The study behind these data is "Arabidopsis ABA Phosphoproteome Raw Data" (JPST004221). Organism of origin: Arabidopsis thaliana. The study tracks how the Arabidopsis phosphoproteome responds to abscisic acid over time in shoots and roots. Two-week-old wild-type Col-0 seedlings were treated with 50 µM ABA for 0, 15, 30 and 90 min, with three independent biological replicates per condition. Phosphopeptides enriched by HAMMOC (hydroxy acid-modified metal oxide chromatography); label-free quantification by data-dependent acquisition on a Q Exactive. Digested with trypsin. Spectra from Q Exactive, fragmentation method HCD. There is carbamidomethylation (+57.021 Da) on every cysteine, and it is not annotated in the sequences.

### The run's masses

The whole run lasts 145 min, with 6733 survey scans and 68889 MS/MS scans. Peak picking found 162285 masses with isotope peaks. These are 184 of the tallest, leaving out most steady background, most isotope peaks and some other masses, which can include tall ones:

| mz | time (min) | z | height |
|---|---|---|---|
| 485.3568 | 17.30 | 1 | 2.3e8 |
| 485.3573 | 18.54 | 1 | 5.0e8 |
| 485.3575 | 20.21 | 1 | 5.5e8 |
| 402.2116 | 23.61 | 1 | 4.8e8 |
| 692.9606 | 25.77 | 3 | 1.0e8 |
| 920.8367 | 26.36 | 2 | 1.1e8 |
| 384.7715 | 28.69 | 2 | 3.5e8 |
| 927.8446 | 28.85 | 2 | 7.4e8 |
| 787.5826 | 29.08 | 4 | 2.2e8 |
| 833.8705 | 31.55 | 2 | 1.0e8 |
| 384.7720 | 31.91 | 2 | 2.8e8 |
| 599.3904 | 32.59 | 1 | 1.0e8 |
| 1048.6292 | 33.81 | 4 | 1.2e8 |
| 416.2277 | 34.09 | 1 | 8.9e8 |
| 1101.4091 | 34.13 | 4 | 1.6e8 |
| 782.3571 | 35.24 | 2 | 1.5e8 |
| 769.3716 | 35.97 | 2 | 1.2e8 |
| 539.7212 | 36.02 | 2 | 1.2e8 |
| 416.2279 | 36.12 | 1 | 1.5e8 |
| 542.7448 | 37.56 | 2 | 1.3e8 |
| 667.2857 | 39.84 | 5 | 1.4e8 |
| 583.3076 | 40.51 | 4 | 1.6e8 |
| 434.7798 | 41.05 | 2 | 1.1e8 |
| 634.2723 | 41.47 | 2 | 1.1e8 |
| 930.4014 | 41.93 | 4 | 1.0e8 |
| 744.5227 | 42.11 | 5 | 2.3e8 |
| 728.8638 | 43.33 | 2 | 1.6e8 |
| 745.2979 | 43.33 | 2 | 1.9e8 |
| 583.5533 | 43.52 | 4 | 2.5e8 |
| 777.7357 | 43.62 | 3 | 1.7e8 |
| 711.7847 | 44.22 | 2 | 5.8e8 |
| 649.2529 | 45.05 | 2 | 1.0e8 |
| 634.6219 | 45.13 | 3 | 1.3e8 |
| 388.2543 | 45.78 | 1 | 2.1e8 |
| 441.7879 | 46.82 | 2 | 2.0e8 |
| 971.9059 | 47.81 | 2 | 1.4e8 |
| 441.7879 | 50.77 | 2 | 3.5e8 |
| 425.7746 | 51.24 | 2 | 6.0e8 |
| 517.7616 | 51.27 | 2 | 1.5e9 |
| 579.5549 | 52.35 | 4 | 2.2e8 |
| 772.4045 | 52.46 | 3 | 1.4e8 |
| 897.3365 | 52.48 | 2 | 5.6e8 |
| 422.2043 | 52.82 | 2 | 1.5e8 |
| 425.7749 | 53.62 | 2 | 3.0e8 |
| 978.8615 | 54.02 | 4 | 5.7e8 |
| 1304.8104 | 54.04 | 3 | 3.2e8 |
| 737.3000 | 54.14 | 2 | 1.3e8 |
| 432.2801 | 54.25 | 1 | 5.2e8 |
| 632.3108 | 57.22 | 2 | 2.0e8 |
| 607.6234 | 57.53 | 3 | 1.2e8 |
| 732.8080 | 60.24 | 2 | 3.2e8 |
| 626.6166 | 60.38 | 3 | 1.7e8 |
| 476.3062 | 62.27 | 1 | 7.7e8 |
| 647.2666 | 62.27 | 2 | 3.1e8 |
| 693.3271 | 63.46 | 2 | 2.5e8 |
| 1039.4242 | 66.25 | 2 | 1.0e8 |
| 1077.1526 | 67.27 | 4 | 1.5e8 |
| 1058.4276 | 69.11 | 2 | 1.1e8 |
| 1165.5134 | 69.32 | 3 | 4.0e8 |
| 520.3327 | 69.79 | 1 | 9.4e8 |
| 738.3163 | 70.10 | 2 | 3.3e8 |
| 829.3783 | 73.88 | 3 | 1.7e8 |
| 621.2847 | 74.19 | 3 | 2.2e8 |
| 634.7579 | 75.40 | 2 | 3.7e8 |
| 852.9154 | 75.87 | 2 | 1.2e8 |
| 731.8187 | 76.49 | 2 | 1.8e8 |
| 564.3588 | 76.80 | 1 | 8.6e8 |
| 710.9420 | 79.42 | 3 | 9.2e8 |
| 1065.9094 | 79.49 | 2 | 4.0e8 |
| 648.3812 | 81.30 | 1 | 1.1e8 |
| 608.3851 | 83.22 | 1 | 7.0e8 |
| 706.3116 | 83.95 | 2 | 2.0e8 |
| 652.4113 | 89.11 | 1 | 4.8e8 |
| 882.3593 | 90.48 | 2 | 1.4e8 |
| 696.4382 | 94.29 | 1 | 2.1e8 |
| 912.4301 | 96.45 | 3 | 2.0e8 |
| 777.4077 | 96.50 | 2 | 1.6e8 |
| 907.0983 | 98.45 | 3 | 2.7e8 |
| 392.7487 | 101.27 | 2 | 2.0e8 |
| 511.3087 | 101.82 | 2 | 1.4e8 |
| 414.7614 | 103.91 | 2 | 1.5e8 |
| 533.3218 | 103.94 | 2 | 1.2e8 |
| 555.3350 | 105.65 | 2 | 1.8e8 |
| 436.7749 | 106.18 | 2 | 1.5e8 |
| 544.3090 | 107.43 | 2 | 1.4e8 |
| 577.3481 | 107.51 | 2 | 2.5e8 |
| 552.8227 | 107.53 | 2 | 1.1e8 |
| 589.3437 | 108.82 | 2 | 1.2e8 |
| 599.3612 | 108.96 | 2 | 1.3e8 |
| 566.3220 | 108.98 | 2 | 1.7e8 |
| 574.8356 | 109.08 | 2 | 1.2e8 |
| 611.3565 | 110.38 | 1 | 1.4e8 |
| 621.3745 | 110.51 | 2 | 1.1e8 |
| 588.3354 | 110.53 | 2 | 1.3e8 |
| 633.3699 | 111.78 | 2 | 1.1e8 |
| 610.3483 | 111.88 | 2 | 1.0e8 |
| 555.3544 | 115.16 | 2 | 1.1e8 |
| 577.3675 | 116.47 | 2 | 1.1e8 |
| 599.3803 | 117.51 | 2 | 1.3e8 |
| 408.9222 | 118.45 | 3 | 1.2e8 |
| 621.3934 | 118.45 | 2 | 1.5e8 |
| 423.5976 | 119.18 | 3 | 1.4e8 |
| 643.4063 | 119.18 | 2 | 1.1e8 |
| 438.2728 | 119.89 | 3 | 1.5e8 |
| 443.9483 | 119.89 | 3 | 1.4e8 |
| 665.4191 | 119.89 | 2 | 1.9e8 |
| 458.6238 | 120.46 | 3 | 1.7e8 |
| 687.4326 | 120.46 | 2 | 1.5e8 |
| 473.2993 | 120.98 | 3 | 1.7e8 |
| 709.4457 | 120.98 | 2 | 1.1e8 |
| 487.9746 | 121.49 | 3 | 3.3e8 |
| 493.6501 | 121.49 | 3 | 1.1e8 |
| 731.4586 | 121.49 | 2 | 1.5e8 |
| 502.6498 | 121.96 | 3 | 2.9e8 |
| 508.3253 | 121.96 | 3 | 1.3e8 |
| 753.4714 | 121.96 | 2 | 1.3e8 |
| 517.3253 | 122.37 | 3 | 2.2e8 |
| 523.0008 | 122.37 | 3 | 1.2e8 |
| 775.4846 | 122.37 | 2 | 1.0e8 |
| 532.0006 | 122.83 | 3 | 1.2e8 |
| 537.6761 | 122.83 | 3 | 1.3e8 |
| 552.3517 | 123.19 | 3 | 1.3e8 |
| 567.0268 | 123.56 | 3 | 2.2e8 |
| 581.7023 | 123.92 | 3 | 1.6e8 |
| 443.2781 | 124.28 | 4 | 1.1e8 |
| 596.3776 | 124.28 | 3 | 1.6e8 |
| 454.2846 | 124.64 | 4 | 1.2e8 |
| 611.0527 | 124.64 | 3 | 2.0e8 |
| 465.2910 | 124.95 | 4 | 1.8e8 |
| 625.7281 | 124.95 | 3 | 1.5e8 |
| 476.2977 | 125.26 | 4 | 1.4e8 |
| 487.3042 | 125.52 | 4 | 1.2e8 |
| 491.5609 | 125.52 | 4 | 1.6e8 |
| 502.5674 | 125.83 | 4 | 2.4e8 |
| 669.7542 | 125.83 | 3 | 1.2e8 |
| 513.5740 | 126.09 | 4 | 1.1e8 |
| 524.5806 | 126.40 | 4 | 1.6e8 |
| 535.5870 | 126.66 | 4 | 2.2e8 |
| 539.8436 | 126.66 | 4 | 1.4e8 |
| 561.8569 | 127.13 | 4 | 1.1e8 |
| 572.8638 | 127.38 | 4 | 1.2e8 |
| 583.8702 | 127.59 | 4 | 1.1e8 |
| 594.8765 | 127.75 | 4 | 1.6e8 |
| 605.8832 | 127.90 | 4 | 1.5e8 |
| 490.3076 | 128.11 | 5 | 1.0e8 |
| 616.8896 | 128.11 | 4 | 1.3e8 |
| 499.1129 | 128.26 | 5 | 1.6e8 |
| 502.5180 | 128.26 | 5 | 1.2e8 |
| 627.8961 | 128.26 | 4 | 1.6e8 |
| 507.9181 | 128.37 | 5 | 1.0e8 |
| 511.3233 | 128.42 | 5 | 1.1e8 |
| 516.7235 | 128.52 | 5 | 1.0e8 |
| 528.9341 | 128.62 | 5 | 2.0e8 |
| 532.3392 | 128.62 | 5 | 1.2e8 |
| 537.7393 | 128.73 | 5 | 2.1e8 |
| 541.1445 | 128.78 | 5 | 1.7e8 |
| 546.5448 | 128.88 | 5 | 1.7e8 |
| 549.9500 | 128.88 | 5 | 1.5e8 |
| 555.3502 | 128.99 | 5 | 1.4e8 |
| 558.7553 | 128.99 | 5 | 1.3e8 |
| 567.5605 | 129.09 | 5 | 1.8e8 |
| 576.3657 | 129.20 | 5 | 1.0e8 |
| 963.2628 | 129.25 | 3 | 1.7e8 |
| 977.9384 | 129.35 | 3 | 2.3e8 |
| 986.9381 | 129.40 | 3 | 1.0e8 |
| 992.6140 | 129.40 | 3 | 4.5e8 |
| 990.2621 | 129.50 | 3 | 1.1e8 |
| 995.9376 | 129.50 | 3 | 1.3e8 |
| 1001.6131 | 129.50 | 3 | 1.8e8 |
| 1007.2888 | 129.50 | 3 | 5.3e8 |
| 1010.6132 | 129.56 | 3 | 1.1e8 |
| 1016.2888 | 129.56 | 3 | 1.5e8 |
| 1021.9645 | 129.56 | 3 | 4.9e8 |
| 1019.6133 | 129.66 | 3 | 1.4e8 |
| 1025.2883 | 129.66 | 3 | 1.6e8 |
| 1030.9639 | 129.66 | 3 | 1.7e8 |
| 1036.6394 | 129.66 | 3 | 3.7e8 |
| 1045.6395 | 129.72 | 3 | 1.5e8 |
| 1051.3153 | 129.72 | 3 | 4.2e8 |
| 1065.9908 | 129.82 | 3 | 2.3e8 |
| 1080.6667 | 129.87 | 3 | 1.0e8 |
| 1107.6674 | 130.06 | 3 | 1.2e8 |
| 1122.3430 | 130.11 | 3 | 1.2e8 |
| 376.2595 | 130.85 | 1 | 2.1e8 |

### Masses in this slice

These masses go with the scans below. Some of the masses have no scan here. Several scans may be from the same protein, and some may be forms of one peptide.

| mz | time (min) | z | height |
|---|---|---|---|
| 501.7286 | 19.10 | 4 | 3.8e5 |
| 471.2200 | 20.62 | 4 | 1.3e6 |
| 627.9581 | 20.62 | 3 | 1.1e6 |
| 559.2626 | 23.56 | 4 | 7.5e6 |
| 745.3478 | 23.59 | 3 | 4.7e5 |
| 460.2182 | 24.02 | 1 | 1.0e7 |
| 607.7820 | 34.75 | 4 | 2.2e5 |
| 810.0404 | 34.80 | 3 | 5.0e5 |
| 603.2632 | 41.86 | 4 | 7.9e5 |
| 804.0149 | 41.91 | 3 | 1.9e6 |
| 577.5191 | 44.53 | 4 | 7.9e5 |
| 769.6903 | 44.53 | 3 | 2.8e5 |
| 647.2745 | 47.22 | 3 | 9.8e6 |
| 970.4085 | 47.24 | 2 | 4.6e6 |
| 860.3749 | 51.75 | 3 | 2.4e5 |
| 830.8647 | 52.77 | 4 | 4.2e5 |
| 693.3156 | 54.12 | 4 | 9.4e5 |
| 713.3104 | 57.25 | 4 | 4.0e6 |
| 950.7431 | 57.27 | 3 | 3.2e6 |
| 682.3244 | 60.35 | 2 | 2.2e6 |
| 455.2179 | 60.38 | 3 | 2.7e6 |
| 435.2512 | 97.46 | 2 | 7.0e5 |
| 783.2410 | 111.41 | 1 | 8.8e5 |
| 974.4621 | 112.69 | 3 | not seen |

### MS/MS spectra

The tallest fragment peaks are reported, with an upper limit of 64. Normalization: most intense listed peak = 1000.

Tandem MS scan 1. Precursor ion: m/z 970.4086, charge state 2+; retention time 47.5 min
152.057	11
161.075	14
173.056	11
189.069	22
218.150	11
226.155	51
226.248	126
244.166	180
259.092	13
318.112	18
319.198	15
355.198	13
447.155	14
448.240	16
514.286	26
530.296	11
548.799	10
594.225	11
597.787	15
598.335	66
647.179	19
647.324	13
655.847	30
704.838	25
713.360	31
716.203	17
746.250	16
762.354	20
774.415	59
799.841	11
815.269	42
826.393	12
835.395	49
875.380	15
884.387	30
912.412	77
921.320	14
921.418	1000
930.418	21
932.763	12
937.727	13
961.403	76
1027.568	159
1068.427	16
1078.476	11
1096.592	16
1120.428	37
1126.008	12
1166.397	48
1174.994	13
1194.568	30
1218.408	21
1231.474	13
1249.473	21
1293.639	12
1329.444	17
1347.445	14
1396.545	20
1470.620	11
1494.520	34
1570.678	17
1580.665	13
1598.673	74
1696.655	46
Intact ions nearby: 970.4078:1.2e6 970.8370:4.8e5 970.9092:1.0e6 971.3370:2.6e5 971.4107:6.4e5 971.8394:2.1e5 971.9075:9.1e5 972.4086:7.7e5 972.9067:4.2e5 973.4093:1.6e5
Peak assignments:
244.166,y2
530.296,y5
774.415,y7
1027.568,y9
514.286,y9++
1194.568,y10
597.787,y10++
1293.639,y11
647.324,y11++
704.838,y12++
762.354,y13++
884.387,y15++
173.056,b2
647.179,b6
746.250,b7
1166.397,b10
1696.655,b15
226.155,y2-H2O
355.198,y3-NH3
1096.592,y10-H3PO4
548.799,y10-H3PO4++
598.335,y11-H3PO4++
655.847,y12-H3PO4++
713.360,y13-H3PO4++
835.395,y15-H3PO4++
875.380,y15-H2O++
815.269,b8-H3PO4
1068.427,b10-H3PO4
1470.620,b14-H3PO4
1598.673,b15-H3PO4
799.841,b15-H3PO4++
921.418,p-H3PO4++
961.403,p-H2O++
ID: GDEDDDVS[Phospho]PRPFGTQPK, 0.99

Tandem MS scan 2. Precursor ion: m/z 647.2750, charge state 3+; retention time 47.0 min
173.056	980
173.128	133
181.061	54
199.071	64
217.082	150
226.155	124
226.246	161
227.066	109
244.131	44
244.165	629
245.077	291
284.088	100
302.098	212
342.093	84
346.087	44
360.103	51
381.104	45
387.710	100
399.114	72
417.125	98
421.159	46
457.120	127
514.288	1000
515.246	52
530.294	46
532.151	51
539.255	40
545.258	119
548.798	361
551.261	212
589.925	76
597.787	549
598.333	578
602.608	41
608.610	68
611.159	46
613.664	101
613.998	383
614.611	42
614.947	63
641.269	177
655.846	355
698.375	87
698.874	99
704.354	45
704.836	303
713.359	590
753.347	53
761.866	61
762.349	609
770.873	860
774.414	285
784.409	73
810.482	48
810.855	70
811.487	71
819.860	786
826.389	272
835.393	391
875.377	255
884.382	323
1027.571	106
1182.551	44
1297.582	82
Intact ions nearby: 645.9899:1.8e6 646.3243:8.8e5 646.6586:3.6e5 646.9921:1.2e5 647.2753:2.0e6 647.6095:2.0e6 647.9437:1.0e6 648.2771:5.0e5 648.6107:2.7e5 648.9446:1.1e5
Same neutral mass as scan 1, at another charge and at about the same time. The peaks in common include that scan's y5, y7, y9, y9++, y10++, y12++, y13++ and y15++.
Peak assignments:
244.165,y2
530.294,y5
774.414,y7
387.710,y7++
1027.571,y9
514.288,y9++
597.787,y10++
704.836,y12++
762.349,y13++
819.860,y14++
884.382,y15++
589.925,y15+++
173.056,b2
302.098,b3
417.125,b4
532.151,b5
226.155,y2-H2O
548.798,y10-H3PO4++
598.333,y11-H3PO4++
655.846,y12-H3PO4++
713.359,y13-H3PO4++
753.347,y13-H2O++
770.873,y14-H3PO4++
810.855,y14-H2O++
835.393,y15-H3PO4++
875.377,y15-H2O++
284.088,b3-H2O
399.114,b4-H2O
614.611,p-H3PO4+++
641.269,p-H2O+++
217.082,internal-DE-CO
227.066,internal-DE-H2O
245.077,internal-DE
342.093,internal-DED-H2O
346.087,internal-DDD
360.103,internal-DED
421.159,internal-S[Phospho]PR
614.947,p-H3PO4+++ isotope
ID: GDEDDDVS[Phospho]PRPFGTQPK, 0.99

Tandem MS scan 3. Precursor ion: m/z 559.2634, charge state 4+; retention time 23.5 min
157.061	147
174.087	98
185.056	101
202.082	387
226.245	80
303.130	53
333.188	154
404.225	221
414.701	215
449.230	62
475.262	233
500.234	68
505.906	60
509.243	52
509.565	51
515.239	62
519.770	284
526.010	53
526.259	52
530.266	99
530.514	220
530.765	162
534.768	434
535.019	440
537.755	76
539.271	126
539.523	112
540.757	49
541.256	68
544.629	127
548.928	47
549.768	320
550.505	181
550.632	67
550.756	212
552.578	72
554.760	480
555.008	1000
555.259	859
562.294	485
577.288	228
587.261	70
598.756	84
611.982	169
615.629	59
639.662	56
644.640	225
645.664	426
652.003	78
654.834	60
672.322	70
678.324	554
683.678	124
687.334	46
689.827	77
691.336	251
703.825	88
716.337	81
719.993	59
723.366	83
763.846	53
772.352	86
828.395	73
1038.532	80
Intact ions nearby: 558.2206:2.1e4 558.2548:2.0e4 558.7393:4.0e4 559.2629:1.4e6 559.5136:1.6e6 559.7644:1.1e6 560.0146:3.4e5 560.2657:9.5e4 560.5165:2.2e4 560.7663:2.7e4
Peak assignments:
333.188,y3
404.225,y4
475.262,y5
562.294,y6
691.336,y7
828.395,y8
414.701,y8++
1038.532,y10
519.770,y10++
550.632,y15+++
644.640,y17+++
678.324,y18+++
716.337,y19+++
202.082,b2
303.130,b3
598.756,b10++
703.825,b12++
772.352,b13++
515.239,b13+++
587.261,b15+++
185.056,b2-NH3
549.768,b10-H3PO4++
654.834,b12-H3PO4++
723.366,b13-H3PO4++
763.846,b13-NH3++
174.087,a2
534.768,p-H3PO4++++
554.760,p-H2O++++
555.008,p-NH3++++
535.019,p-H3PO4++++ isotope
555.259,p-NH3++++ isotope
ID: SNTS[Phospho]DTRPRTPIHESAATGR, 0.60 or SNTSDTRPRT[Phospho]PIHESAATGR, 0.20 or SNTSDT[Phospho]RPRTPIHESAATGR, 0.15
The fragments leave the site open.

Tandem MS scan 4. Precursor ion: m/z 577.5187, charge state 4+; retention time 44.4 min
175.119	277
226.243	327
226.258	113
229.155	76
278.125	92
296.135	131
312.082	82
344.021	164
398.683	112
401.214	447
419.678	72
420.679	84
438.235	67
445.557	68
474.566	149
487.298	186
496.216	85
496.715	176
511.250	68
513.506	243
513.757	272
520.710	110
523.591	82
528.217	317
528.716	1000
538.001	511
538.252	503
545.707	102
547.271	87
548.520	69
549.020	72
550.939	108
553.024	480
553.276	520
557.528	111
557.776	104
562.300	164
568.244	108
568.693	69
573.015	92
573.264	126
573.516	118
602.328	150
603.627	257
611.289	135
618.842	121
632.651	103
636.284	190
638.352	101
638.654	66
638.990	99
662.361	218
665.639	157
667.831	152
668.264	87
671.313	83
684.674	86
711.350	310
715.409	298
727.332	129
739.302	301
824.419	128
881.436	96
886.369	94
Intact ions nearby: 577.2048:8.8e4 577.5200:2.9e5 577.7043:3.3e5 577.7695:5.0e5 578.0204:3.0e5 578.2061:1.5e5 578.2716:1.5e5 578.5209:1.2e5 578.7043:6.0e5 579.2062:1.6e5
Peak assignments:
175.119,y1
401.214,y3
611.289,y9++
667.831,y10++
445.557,y10+++
711.350,y11++
474.566,y11+++
523.591,y12+++
547.271,y13+++
671.313,y16+++
538.001,y17++++
296.135,b3
668.264,b6
739.302,b7
886.369,b8
636.284,b16+++
538.252,y8-NH3++
562.300,y9-H3PO4++
618.842,y10-H3PO4++
662.361,y11-H3PO4++
278.125,b3-H2O
553.024,p-H3PO4++++
573.015,p-H2O++++
573.264,p-NH3++++
553.276,p-H3PO4++++ isotope
573.516,p-NH3++++ isotope
ID: SAHQEDAFSLETRPRT[Phospho]PER, 0.75 or SAHQEDAFSLET[Phospho]RPRTPER, 0.15
The fragments leave the site open.

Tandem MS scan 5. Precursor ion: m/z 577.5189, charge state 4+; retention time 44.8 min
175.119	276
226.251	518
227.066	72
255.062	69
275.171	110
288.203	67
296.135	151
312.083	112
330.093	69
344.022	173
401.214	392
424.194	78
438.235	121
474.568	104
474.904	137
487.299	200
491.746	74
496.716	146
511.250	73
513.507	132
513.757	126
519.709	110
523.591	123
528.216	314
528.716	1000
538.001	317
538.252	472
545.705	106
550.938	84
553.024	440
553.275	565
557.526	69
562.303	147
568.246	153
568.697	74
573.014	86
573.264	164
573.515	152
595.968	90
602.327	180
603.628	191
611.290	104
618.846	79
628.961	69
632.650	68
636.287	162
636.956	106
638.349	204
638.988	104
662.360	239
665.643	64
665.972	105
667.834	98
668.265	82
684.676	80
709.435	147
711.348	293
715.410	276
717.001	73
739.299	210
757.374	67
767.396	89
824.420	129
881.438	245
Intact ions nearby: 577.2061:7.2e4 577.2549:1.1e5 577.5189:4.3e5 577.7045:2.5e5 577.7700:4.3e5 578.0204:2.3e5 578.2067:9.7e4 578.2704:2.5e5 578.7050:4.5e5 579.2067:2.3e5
Peak assignments:
175.119,y1
401.214,y3
611.290,y9++
667.834,y10++
711.348,y11++
474.568,y11+++
523.591,y12+++
717.001,y17+++
538.001,y17++++
296.135,b3
424.194,b4
668.265,b6
739.299,b7
636.287,b16+++
538.252,y8-NH3++
562.303,y9-H3PO4++
618.846,y10-H3PO4++
662.360,y11-H3PO4++
553.024,p-H3PO4++++
573.014,p-H2O++++
573.264,p-NH3++++
474.904,y11+++ isotope
553.275,p-H3PO4++++ isotope
573.515,p-NH3++++ isotope
ID: SAHQEDAFSLETRPRT[Phospho]PER, 0.80 or SAHQEDAFSLET[Phospho]RPRTPER, 0.20
The fragments leave the site open.

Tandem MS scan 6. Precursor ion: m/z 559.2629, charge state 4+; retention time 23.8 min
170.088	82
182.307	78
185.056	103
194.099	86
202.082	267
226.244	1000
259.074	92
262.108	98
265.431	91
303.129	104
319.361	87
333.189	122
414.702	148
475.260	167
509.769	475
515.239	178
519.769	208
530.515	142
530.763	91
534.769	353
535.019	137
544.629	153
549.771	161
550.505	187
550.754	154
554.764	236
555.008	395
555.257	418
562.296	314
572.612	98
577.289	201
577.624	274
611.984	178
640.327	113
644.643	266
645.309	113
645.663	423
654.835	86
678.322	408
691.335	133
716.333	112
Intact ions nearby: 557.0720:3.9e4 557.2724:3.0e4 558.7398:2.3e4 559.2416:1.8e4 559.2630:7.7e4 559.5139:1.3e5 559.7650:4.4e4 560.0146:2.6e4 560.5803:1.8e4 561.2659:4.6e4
Peak assignments:
333.189,y3
475.260,y5
562.296,y6
691.335,y7
414.702,y8++
519.769,y10++
644.643,y17+++
678.322,y18+++
716.333,y19+++
202.082,b2
303.129,b3
515.239,b13+++
194.099,y4-NH3++
185.056,b2-NH3
549.771,b10-H3PO4++
654.835,b12-H3PO4++
534.769,p-H3PO4++++
554.764,p-H2O++++
555.008,p-NH3++++
535.019,p-H3PO4++++ isotope
555.257,p-NH3++++ isotope
ID: SNTS[Phospho]DTRPRTPIHESAATGR, 0.40 or SNTSDTRPRT[Phospho]PIHESAATGR, 0.30 or SNTSDT[Phospho]RPRTPIHESAATGR, 0.15 or none of these, 0.15
The fragments leave the site open.

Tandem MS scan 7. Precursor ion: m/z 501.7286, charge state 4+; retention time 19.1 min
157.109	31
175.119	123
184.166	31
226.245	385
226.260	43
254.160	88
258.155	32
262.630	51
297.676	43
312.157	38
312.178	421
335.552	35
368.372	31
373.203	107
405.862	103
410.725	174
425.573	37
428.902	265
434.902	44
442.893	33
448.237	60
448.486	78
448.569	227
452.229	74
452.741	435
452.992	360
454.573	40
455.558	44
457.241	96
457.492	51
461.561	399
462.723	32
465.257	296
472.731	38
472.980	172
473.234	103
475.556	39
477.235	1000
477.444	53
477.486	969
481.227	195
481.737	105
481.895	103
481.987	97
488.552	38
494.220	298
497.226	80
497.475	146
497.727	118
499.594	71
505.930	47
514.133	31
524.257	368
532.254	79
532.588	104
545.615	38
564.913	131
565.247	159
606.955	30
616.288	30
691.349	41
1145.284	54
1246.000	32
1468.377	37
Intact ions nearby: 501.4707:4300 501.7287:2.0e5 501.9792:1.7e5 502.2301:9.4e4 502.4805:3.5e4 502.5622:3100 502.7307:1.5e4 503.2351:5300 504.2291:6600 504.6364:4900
Peak assignments:
175.119,y1
312.178,y2
524.257,y4
262.630,y4++
405.862,y9+++
481.227,y11+++
254.160,b2
494.220,b11+++
564.913,b13+++
157.109,y1-H2O
465.257,b4-H3PO4
691.349,b6-H3PO4
477.235,p-H3PO4++++
497.226,p-H2O++++
497.475,p-NH3++++
477.486,p-H3PO4++++ isotope
497.727,p-NH3++++ isotope
565.247,b13+++ isotope
ID: RPQT[Phospho]PETRPRT[Phospho]PDHR, 0.80 or RPQT[Phospho]PET[Phospho]RPRTPDHR, 0.05
The fragments leave the site open.

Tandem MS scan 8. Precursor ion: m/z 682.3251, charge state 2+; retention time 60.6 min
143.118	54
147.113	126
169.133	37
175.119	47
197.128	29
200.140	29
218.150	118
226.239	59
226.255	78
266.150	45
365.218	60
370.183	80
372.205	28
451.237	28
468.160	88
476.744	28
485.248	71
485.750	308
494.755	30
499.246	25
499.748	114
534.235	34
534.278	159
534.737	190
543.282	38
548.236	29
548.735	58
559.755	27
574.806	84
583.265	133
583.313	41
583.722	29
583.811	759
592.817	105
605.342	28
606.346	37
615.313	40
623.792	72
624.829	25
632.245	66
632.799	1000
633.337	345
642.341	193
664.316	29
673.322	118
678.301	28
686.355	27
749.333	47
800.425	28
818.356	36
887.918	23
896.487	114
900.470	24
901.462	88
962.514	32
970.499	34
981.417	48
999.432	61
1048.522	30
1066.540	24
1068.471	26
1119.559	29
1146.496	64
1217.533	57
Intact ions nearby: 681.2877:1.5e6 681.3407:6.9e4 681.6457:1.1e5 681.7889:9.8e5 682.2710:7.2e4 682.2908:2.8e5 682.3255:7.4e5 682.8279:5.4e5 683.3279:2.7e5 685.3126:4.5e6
Peak assignments:
147.113,y1
218.150,y2
365.218,y3
615.313,y5
686.355,y6
896.487,y8
468.160,b4
678.301,b6
749.333,b7
999.432,b9
1146.496,b10
1217.533,b11
200.140,y2-H2O
370.183,b4-H3PO4
818.356,b8-H2O
981.417,b9-H2O
1048.522,b10-H3PO4
1119.559,b11-H3PO4
633.337,p-H3PO4++
673.322,p-H2O++
ID: GSRS[Phospho]PLASYFAK, 0.80 or GS[Phospho]RSPLASYFAK, 0.15
The fragments leave the site open.

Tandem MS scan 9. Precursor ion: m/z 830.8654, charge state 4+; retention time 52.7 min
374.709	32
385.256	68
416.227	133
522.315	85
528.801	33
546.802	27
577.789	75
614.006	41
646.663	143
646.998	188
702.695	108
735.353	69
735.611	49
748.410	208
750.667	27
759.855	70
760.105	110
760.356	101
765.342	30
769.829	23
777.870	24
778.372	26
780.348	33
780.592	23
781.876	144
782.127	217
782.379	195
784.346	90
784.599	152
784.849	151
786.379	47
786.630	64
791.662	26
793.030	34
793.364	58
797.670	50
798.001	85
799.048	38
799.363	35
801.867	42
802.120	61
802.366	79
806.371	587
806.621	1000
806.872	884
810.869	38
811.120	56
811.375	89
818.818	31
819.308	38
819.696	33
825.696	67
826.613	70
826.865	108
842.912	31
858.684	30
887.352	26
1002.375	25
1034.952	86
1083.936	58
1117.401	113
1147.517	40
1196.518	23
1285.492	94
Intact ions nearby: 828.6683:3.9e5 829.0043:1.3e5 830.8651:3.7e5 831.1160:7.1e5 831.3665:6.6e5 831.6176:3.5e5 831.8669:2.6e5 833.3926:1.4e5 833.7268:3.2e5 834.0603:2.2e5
Peak assignments:
385.256,y3
522.315,y4
748.410,y6
374.709,y6++
577.789,y9++
842.912,y14++
646.663,y16+++
735.353,y18+++
784.346,y26++++
887.352,b8
1002.375,b9
1117.401,b10
818.818,b14++
1083.936,b19++
1196.518,b21++
416.227,y7-H3PO4++
528.801,y9-H3PO4++
1285.492,b12-H3PO4
769.829,b14-H3PO4++
1034.952,b19-H3PO4++
1147.517,b21-H3PO4++
806.371,p-H3PO4++++
826.613,p-NH3++++
646.998,y16+++ isotope
784.599,y26++++ isotope
784.849,y26++++ 2nd isotope
806.621,p-H3PO4++++ isotope
806.872,p-H3PO4++++ 2nd isotope
826.865,p-NH3++++ isotope
ID: ADQRGDEDDDVS[Phospho]PRPFGTQPKT[Phospho]PEHPLR, 0.90

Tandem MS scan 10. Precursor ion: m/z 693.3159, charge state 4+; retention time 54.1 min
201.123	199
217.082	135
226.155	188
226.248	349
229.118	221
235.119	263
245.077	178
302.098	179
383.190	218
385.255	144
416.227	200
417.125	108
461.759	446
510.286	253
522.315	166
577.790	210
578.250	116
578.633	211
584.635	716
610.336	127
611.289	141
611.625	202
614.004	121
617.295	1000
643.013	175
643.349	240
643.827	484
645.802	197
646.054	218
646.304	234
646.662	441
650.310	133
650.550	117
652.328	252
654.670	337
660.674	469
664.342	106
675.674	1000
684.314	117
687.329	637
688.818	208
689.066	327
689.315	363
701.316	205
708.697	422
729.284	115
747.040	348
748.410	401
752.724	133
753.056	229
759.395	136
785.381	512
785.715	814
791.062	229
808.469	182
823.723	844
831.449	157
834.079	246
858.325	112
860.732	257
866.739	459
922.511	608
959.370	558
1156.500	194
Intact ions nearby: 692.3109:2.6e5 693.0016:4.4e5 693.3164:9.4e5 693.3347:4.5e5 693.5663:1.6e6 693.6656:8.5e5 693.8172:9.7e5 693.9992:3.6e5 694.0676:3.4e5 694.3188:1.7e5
Compared with scan 9, this peptide measures about 550.20 Da lighter. Shared peaks include scan 9's y3, y4, y6, y9++ and y16+++.
Peak assignments:
385.255,y3
522.315,y4
748.410,y6
577.790,y9++
646.662,y16+++
675.674,y17+++
708.697,y18+++
747.040,y19+++
785.381,y20+++
823.723,y21+++
866.739,y22+++
650.310,y22++++
302.098,b3
417.125,b4
831.449,y7-H3PO4
416.227,y7-H3PO4++
643.349,y11-H3PO4++
688.818,p-H2O++++
689.066,p-NH3++++
689.315,p-NH3++++ isotope
785.715,y20+++ isotope
ID: GDEDDDVSPRPFGTQPKT[Phospho]PEHPLR, 0.99

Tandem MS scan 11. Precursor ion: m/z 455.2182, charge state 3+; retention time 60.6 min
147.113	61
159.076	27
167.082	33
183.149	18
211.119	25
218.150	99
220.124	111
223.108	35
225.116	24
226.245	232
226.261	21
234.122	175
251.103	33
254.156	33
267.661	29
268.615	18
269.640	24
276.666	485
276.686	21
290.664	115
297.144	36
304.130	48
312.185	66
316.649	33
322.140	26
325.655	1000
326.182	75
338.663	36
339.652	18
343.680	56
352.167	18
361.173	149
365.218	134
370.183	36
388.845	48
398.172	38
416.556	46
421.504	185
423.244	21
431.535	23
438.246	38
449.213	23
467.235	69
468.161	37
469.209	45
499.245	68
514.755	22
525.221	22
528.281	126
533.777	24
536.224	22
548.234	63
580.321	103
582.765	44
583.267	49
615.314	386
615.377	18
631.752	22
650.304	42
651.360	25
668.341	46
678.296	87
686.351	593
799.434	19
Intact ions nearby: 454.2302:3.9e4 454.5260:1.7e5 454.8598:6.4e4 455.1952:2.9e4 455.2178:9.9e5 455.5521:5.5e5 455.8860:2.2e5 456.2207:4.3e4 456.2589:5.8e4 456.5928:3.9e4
Peak assignments:
147.113,y1
218.150,y2
365.218,y3
528.281,y4
615.314,y5
686.351,y6
343.680,y6++
799.434,y7
468.161,b4
678.296,b6
339.652,b6++
668.341,y6-H2O
370.183,b4-H3PO4
467.235,b5-H3PO4
234.122,b5-H3PO4++
580.321,b6-H3PO4
290.664,b6-H3PO4++
651.360,b7-H3PO4
326.182,b7-H3PO4++
650.304,a6
449.213,p-H2O+++
159.076,internal-AS
223.108,internal-SY-CO
251.103,internal-SY
304.130,internal-ASY-H2O
322.140,internal-ASY
398.172,internal-SYF
469.209,internal-ASYF
ID: GSRS[Phospho]PLASYFAK, 0.80 or GS[Phospho]RSPLASYFAK, 0.20
The fragments leave the site open.

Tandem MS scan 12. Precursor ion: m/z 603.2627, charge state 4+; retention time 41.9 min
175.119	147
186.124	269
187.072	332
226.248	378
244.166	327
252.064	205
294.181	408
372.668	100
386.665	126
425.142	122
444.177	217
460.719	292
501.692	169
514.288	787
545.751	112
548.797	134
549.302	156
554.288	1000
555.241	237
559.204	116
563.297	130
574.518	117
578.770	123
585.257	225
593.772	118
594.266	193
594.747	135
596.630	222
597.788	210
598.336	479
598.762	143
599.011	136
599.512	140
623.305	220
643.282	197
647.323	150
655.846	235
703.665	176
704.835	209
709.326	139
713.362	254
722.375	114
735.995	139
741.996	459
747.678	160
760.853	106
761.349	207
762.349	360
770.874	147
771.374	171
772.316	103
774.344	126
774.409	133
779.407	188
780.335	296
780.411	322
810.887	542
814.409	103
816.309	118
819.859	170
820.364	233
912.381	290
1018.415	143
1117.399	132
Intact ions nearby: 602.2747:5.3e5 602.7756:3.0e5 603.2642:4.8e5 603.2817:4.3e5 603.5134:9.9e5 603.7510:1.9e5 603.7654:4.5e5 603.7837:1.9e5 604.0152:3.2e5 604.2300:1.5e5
Relative to scan 2, the neutral mass is about 470.22 Da heavier. The peaks in common include that scan's y2, y7, y9++, y10++, y12++, y13++ and y14++. Shifted by that mass: that scan's b2 to 643.282 (b6 here), b3 to 772.316 (b7 here).
Peak assignments:
244.166,y2
774.409,y7
514.288,y9++
597.788,y10++
647.323,y11++
704.835,y12++
762.349,y13++
819.859,y14++
741.996,y19+++
780.335,y20+++
187.072,b2
643.282,b6
772.316,b7
386.665,b7++
444.177,b8++
501.692,b9++
1117.399,b10
559.204,b10++
548.797,y10-H3PO4++
598.336,y11-H3PO4++
655.846,y12-H3PO4++
713.362,y13-H3PO4++
770.874,y14-H3PO4++
578.770,p-H3PO4++++
598.762,p-H2O++++
599.011,p-NH3++++
549.302,y10-H3PO4++ isotope
771.374,y14-H3PO4++ isotope
820.364,y14++ isotope
ID: ADQRGDEDDDVS[Phospho]PRPFGTQPK, 0.98

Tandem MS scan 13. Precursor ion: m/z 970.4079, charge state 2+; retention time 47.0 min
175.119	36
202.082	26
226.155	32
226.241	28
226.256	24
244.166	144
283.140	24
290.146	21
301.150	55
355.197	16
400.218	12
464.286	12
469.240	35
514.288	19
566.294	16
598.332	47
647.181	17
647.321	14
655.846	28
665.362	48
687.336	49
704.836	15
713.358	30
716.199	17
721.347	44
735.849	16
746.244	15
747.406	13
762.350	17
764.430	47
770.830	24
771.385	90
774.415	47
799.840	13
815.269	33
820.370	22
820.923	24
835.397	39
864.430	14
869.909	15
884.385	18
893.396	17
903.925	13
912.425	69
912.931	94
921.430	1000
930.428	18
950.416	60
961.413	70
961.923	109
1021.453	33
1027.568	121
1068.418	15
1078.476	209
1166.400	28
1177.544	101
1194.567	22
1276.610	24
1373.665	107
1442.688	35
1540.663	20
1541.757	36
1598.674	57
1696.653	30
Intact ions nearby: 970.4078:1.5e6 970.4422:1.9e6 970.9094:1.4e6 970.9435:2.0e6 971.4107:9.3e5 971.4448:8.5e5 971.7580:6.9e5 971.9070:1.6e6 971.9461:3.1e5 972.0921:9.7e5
The same precursor as scan 1 and at about the same time. The peaks in common include scan 1's y7, y9, y9++, y10, y11++, y12++, y13++ and y15++.
Peak assignments:
244.166,y2
774.415,y7
1027.568,y9
514.288,y9++
1194.567,y10
647.321,y11++
704.836,y12++
762.350,y13++
884.385,y15++
647.181,b6
746.244,b7
1166.400,b10
1696.653,b15
226.155,y2-H2O
355.197,y3-NH3
1177.544,y10-NH3
1276.610,y11-NH3
598.332,y11-H3PO4++
655.846,y12-H3PO4++
713.358,y13-H3PO4++
835.397,y15-H3PO4++
815.269,b8-H3PO4
1068.418,b10-H3PO4
1598.674,b15-H3PO4
799.840,b15-H3PO4++
ID: GDEDDDVS[Phospho]PRPFGTQPK, 0.99

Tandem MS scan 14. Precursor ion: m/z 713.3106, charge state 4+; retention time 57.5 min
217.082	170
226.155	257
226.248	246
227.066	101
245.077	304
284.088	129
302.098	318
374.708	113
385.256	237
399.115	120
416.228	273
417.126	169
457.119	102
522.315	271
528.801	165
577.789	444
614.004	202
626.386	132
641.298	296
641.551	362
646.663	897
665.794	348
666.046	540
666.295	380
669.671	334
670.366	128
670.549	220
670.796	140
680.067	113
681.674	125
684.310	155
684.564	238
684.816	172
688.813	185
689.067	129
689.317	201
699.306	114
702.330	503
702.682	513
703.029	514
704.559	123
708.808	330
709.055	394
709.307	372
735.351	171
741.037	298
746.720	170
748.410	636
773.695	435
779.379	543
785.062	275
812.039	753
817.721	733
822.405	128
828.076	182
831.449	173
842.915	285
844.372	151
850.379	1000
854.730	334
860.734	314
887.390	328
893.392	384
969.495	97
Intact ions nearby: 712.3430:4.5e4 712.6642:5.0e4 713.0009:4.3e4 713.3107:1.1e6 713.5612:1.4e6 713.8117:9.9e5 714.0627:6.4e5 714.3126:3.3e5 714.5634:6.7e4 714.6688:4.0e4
Relative to scan 10, the neutral mass is about 79.98 Da heavier. Shared peaks include scan 10's b3, b4, y3, y4, y6, y9++ and y16+++. Shifted by that mass, divided by the ion's charge: that scan's y17+++ to 702.330, y18+++ to 735.351, y19+++ to 773.695, y20+++ to 812.039, y21+++ to 850.379.
Peak assignments:
385.256,y3
522.315,y4
748.410,y6
374.708,y6++
577.789,y9++
842.915,y14++
969.495,y16++
646.663,y16+++
702.330,y17+++
735.351,y18+++
773.695,y19+++
812.039,y20+++
850.379,y21+++
893.392,y22+++
302.098,b3
417.126,b4
831.449,y7-H3PO4
416.228,y7-H3PO4++
528.801,y9-H3PO4++
284.088,b3-H2O
399.115,b4-H2O
688.813,p-H3PO4++++
708.808,p-H2O++++
709.055,p-NH3++++
217.082,internal-DE-CO
226.155,internal-PK
227.066,internal-DE-H2O
245.077,internal-DE
689.067,p-H3PO4++++ isotope
689.317,p-H3PO4++++ 2nd isotope
709.307,p-NH3++++ isotope
ID: GDEDDDVS[Phospho]PRPFGTQPKT[Phospho]PEHPLR, 0.98

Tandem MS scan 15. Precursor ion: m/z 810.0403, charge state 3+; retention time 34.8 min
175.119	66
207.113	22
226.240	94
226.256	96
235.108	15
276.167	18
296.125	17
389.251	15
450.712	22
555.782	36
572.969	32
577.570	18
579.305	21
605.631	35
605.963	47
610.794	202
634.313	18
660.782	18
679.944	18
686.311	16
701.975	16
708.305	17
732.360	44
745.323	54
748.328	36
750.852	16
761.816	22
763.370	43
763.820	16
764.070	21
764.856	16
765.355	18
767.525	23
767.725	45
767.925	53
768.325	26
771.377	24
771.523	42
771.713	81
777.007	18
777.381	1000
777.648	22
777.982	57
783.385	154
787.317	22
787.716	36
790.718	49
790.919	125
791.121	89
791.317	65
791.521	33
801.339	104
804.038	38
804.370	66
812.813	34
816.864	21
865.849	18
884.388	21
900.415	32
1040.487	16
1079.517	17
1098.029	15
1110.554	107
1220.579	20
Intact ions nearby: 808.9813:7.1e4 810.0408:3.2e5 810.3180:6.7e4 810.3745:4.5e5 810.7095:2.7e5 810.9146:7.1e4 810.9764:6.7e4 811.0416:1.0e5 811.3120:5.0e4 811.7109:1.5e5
Peak assignments:
175.119,y1
634.313,y6
900.415,y8
450.712,y8++
1110.554,y10
555.782,y10++
235.108,b2
884.388,b7
708.305,b11++
764.856,b12++
1220.579,b10-H3PO4
610.794,b10-H3PO4++
207.113,a2
777.381,p-H3PO4+++
804.038,p-H2O+++
804.370,p-NH3+++
765.355,b12++ isotope
ID: YATYDNRPRT[Phospho]PIHESAATER, 0.90

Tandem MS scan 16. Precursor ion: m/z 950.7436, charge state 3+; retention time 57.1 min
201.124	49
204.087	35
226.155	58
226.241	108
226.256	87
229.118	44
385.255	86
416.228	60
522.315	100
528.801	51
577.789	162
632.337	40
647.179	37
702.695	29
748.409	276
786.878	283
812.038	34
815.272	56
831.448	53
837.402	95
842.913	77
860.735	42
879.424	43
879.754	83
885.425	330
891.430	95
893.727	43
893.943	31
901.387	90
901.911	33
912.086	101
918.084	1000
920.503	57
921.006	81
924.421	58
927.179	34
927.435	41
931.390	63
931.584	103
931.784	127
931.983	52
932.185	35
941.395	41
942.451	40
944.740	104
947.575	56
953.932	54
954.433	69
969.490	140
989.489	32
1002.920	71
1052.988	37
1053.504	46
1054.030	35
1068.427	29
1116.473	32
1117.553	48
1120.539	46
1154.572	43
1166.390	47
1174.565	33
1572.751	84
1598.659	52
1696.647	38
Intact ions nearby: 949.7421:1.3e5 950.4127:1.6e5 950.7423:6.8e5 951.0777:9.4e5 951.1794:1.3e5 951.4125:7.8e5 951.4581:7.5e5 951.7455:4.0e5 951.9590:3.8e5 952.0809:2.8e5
Same neutral mass as scan 14, at another charge and at about the same time. Shared peaks include that scan's y3, y4, y6, y9++, y14++ and y16++.
Peak assignments:
385.255,y3
522.315,y4
748.409,y6
1154.572,y9
577.789,y9++
842.913,y14++
969.490,y16++
1052.988,y17++
647.179,b6
1166.390,b10
1696.647,b15
831.448,y7-H3PO4
416.228,y7-H3PO4++
528.801,y9-H3PO4++
920.503,y16-H3PO4++
815.272,b8-H3PO4
1068.427,b10-H3PO4
1598.659,b15-H3PO4
1002.920,b18-H3PO4++
918.084,p-H3PO4+++
944.740,p-H2O+++
226.155,internal-PK
921.006,y16-H3PO4++ isotope
ID: GDEDDDVS[Phospho]PRPFGTQPKT[Phospho]PEHPLR, 0.90
Likely also present: DITPDDKQELDESLQR (2+, m/z 951.46): b2 229.118, y5 632.337, y8 989.489, y9 1117.553, y13 1572.751

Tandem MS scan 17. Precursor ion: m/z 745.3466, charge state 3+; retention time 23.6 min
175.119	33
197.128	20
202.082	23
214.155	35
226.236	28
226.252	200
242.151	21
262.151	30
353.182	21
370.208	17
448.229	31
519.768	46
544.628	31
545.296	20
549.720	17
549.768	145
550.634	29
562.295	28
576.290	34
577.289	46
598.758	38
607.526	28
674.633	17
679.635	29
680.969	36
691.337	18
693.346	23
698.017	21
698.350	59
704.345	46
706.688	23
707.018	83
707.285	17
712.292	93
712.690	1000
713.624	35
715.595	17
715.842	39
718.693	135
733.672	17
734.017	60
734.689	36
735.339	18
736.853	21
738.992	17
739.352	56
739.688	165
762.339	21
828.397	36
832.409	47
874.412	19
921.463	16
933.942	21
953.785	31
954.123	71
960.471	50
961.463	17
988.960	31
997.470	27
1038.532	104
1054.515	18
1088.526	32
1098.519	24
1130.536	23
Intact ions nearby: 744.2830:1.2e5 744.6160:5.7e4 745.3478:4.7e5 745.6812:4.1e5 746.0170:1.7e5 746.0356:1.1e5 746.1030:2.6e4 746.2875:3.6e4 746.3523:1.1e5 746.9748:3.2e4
Peak assignments:
175.119,y1
562.295,y6
691.337,y7
828.397,y8
1038.532,y10
519.768,y10++
736.853,y13++
202.082,b2
762.339,b7
598.758,b10++
997.470,b9-H2O
1098.519,b10-H3PO4
549.768,b10-H3PO4++
712.690,p-H3PO4+++
739.352,p-H2O+++
ID: SNTSDTRPRT[Phospho]PIHESAATGR, 0.90

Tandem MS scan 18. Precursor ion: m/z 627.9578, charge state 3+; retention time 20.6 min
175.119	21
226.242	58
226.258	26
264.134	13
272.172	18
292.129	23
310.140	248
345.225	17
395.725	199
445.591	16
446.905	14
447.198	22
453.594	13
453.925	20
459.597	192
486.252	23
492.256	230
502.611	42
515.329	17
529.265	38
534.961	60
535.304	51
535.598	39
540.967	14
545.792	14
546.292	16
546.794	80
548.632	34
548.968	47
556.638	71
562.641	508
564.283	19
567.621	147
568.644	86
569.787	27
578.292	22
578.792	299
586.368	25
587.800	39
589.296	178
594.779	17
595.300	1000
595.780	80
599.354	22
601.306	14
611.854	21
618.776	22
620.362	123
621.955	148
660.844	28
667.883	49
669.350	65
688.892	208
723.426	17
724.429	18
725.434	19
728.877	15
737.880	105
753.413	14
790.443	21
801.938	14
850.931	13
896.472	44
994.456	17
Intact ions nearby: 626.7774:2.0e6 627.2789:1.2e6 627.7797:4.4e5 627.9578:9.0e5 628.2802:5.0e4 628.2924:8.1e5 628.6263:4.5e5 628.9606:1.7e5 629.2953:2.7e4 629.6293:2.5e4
Peak assignments:
175.119,y1
272.172,y2
790.443,y6
395.725,y6++
564.283,y8++
669.350,y10++
737.880,y11++
492.256,y11+++
850.931,y13++
567.621,y13+++
620.362,y10-H3PO4++
660.844,y10-NH3++
688.892,y11-H3PO4++
728.877,y11-H2O++
753.413,y12-H3PO4++
801.938,y13-H3PO4++
310.140,b3-H3PO4
447.198,b4-H3PO4
994.456,b8-H3PO4
595.300,p-H3PO4+++
621.955,p-H2O+++
ID: T[Phospho]PEHPLRT[Phospho]PQHRPR, 0.99

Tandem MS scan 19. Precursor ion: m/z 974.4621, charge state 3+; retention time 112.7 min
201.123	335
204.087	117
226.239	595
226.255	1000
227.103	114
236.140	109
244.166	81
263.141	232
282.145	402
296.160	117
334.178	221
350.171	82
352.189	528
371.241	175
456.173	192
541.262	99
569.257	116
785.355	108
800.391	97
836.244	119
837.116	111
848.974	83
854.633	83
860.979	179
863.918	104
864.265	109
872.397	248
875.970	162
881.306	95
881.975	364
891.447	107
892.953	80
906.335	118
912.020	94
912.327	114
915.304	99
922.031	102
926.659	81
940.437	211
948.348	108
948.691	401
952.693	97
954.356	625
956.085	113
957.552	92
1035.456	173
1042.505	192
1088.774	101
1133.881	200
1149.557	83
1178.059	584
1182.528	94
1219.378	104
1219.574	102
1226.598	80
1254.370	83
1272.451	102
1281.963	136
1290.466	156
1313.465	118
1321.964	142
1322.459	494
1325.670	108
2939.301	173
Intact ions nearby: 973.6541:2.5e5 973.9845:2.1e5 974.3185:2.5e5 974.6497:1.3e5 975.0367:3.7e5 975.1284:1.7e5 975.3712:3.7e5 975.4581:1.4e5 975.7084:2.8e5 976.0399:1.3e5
Peak assignments:
785.355,y7
872.397,y8
1035.456,y9
1219.574,y11
940.437,y17++
1042.505,b10
1325.670,b13
891.447,y17-H3PO4++
ID: IEPSSNVDSLPVSPS[Phospho]LALYSGGDYFAR, 0.45 or IEPSSNVDSLPVS[Phospho]PSLALYSGGDYFAR, 0.15 or none of these, 0.40
The fragments leave the site open.

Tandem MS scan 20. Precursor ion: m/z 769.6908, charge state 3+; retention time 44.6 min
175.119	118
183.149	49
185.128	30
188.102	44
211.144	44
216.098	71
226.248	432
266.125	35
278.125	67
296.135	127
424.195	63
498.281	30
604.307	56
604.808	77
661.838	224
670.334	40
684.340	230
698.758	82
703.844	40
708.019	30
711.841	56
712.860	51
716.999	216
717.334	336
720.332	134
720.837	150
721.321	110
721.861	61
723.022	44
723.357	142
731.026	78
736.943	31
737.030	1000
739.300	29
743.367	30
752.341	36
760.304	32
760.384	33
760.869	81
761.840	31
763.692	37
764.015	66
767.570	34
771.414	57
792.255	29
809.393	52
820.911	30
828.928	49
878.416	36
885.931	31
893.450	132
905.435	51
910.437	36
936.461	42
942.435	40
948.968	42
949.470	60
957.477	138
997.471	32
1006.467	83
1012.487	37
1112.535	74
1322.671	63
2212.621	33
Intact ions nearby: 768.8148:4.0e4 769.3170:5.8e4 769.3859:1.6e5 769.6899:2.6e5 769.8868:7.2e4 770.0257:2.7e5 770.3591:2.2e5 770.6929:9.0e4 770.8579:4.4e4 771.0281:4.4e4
Peak assignments:
175.119,y1
942.435,y15++
1006.467,y16++
716.999,y17+++
296.135,b3
424.195,b4
739.300,b7
771.414,y13-H3PO4++
828.928,y14-H3PO4++
893.450,y15-H3PO4++
957.477,y16-H3PO4++
278.125,b3-H2O
737.030,p-H3PO4+++
763.692,p-H2O+++
764.015,p-NH3+++
717.334,y17+++ isotope
ID: SAHQEDAFSLETRPRT[Phospho]PER, 0.65 or SAHQEDAFS[Phospho]LETRPRTPER, 0.15 or SAHQEDAFSLET[Phospho]RPRTPER, 0.10
The fragments leave the site open.

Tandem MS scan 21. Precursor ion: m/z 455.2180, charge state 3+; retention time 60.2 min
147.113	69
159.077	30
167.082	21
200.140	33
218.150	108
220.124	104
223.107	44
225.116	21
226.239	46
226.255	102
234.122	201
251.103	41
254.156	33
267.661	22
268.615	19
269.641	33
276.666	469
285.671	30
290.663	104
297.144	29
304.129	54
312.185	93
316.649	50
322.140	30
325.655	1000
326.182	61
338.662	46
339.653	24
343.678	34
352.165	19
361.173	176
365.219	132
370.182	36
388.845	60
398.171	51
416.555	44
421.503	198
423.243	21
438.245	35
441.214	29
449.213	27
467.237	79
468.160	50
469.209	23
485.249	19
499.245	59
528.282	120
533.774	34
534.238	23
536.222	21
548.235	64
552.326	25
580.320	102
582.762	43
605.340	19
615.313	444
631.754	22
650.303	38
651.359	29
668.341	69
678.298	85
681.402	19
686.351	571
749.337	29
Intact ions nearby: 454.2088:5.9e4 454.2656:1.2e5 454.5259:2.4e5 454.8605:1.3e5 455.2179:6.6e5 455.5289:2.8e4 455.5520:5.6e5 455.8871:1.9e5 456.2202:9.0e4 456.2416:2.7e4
Peak assignments:
147.113,y1
218.150,y2
365.219,y3
528.282,y4
615.313,y5
686.351,y6
343.678,y6++
468.160,b4
678.298,b6
339.653,b6++
749.337,b7
200.140,y2-H2O
668.341,y6-H2O
370.182,b4-H3PO4
467.237,b5-H3PO4
234.122,b5-H3PO4++
580.320,b6-H3PO4
290.663,b6-H3PO4++
651.359,b7-H3PO4
326.182,b7-H3PO4++
650.303,a6
449.213,p-H2O+++
159.077,internal-AS
223.107,internal-SY-CO
251.103,internal-SY
304.129,internal-ASY-H2O
322.140,internal-ASY
398.171,internal-SYF
469.209,internal-ASYF
ID: GSRS[Phospho]PLASYFAK, 0.80 or GS[Phospho]RSPLASYFAK, 0.20
The fragments leave the site open.

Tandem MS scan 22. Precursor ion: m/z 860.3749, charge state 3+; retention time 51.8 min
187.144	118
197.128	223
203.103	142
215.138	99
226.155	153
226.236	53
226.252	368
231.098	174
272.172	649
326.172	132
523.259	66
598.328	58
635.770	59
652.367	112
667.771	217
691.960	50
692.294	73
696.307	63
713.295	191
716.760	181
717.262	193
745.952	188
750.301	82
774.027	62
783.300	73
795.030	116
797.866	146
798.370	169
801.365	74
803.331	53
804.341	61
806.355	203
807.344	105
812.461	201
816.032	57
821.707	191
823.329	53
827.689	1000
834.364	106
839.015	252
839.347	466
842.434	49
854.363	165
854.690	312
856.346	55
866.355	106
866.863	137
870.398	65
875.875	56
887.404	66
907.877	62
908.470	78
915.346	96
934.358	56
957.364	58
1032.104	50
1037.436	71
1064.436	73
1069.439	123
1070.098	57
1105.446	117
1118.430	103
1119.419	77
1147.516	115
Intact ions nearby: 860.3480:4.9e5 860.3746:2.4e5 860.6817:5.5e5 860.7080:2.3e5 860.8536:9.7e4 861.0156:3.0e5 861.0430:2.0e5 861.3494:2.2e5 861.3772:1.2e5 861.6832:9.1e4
Peak assignments:
908.470,y8
523.259,y9++
797.866,y14++
875.875,y16-H3PO4++
801.365,b8-NH3
887.404,b9-H3PO4
1064.436,b10-H2O
854.363,p-H2O+++
854.690,p-NH3+++
798.370,y14++ isotope
ID: KVESSAESS[Phospho]PSSYDHTNGNFLSR, 0.45 or none of these, 0.55

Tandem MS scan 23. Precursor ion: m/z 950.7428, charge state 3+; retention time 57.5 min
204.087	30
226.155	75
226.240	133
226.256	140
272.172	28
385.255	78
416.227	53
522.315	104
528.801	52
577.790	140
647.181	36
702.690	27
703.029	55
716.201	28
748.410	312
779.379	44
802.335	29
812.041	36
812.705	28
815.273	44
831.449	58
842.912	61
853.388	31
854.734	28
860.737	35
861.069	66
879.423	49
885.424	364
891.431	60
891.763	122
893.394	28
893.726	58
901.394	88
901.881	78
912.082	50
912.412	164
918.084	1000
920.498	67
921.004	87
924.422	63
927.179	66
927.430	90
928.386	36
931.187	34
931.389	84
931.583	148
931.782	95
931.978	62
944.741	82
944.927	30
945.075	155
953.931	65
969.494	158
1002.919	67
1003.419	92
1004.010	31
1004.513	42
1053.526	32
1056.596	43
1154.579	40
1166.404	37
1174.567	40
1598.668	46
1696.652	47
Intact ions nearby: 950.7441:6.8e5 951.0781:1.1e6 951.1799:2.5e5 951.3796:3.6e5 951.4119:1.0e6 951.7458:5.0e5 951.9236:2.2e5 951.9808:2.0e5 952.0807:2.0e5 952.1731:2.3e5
The same precursor as scan 16 and at about the same time. The peaks in common include that scan's b15, y3, y4, y6, y9, y9++, y14++ and y16++.
Peak assignments:
385.255,y3
522.315,y4
748.410,y6
1154.579,y9
577.790,y9++
842.912,y14++
969.494,y16++
893.394,y22+++
647.181,b6
1166.404,b10
1696.652,b15
831.449,y7-H3PO4
416.227,y7-H3PO4++
1056.596,y9-H3PO4
528.801,y9-H3PO4++
920.498,y16-H3PO4++
1004.010,y17-H3PO4++
1053.526,y18-H3PO4++
815.273,b8-H3PO4
1598.668,b15-H3PO4
1002.919,b18-H3PO4++
918.084,p-H3PO4+++
944.741,p-H2O+++
945.075,p-NH3+++
226.155,internal-PK
893.726,y22+++ isotope
921.004,y16-H3PO4++ isotope
1003.419,b18-H3PO4++ isotope
1004.513,y17-H3PO4++ isotope
ID: GDEDDDVS[Phospho]PRPFGTQPKT[Phospho]PEHPLR, 0.90

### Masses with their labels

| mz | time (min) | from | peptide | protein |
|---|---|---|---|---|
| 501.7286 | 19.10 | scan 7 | RPQT[Phospho]PETRPRT[Phospho]PDHR (site uncertain) | pEARLI 4 |
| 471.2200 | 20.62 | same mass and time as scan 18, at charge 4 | T[Phospho]PEHPLRT[Phospho]PQHRPR | pEARLI 4 |
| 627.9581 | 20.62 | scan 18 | T[Phospho]PEHPLRT[Phospho]PQHRPR | pEARLI 4 |
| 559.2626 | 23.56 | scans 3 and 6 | SNTS[Phospho]DTRPRTPIHESAATGR (site uncertain) | pEARLI 4 |
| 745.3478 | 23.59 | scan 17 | SNTSDTRPRT[Phospho]PIHESAATGR | pEARLI 4 |
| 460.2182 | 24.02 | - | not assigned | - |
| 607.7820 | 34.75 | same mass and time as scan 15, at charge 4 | YATYDNRPRT[Phospho]PIHESAATER | pEARLI 4 |
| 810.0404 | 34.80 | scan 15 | YATYDNRPRT[Phospho]PIHESAATER | pEARLI 4 |
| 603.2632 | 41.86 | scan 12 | ADQRGDEDDDVS[Phospho]PRPFGTQPK | pEARLI 4 |
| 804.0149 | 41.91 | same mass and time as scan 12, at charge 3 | ADQRGDEDDDVS[Phospho]PRPFGTQPK | pEARLI 4 |
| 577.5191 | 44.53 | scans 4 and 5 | SAHQEDAFSLETRPRT[Phospho]PER (site uncertain) | pEARLI 4 |
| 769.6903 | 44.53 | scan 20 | SAHQEDAFSLETRPRT[Phospho]PER (site uncertain) | pEARLI 4 |
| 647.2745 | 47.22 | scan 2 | GDEDDDVS[Phospho]PRPFGTQPK | pEARLI 4 |
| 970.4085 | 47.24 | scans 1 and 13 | GDEDDDVS[Phospho]PRPFGTQPK | pEARLI 4 |
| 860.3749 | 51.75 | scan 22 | KVESSAESS[Phospho]PSSYDHTNGNFLSR (only a guess) | pEARLI 4, if the peptide is right |
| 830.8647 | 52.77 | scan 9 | ADQRGDEDDDVS[Phospho]PRPFGTQPKT[Phospho]PEHPLR | pEARLI 4 |
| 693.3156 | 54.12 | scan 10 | GDEDDDVSPRPFGTQPKT[Phospho]PEHPLR | pEARLI 4 |
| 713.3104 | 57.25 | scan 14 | GDEDDDVS[Phospho]PRPFGTQPKT[Phospho]PEHPLR | pEARLI 4 |
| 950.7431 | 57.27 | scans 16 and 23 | GDEDDDVS[Phospho]PRPFGTQPKT[Phospho]PEHPLR | pEARLI 4 |
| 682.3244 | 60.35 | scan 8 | GSRS[Phospho]PLASYFAK (site uncertain) | pEARLI 4 |
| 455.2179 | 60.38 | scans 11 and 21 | GSRS[Phospho]PLASYFAK (site uncertain) | pEARLI 4 |
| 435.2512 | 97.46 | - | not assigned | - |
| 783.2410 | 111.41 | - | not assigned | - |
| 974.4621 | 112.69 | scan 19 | IEPSSNVDSLPVSPS[Phospho]LALYSGGDYFAR (only a guess) | pEARLI 4, if the peptide is right |

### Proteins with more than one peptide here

- Scans 1, 2, 3, 4, 5, 6, 7, 8, 9, 10, 11, 12, 13, 14, 15, 16, 17, 18, 20, 21 and 23: 10 peptides of PEARLI 4 protein (pEARLI 4, Q39177). These scans cover residues 63-74, 135-169, 175-193 and 195-249 of its 766 residues. Scans 19 and 22 may belong here too.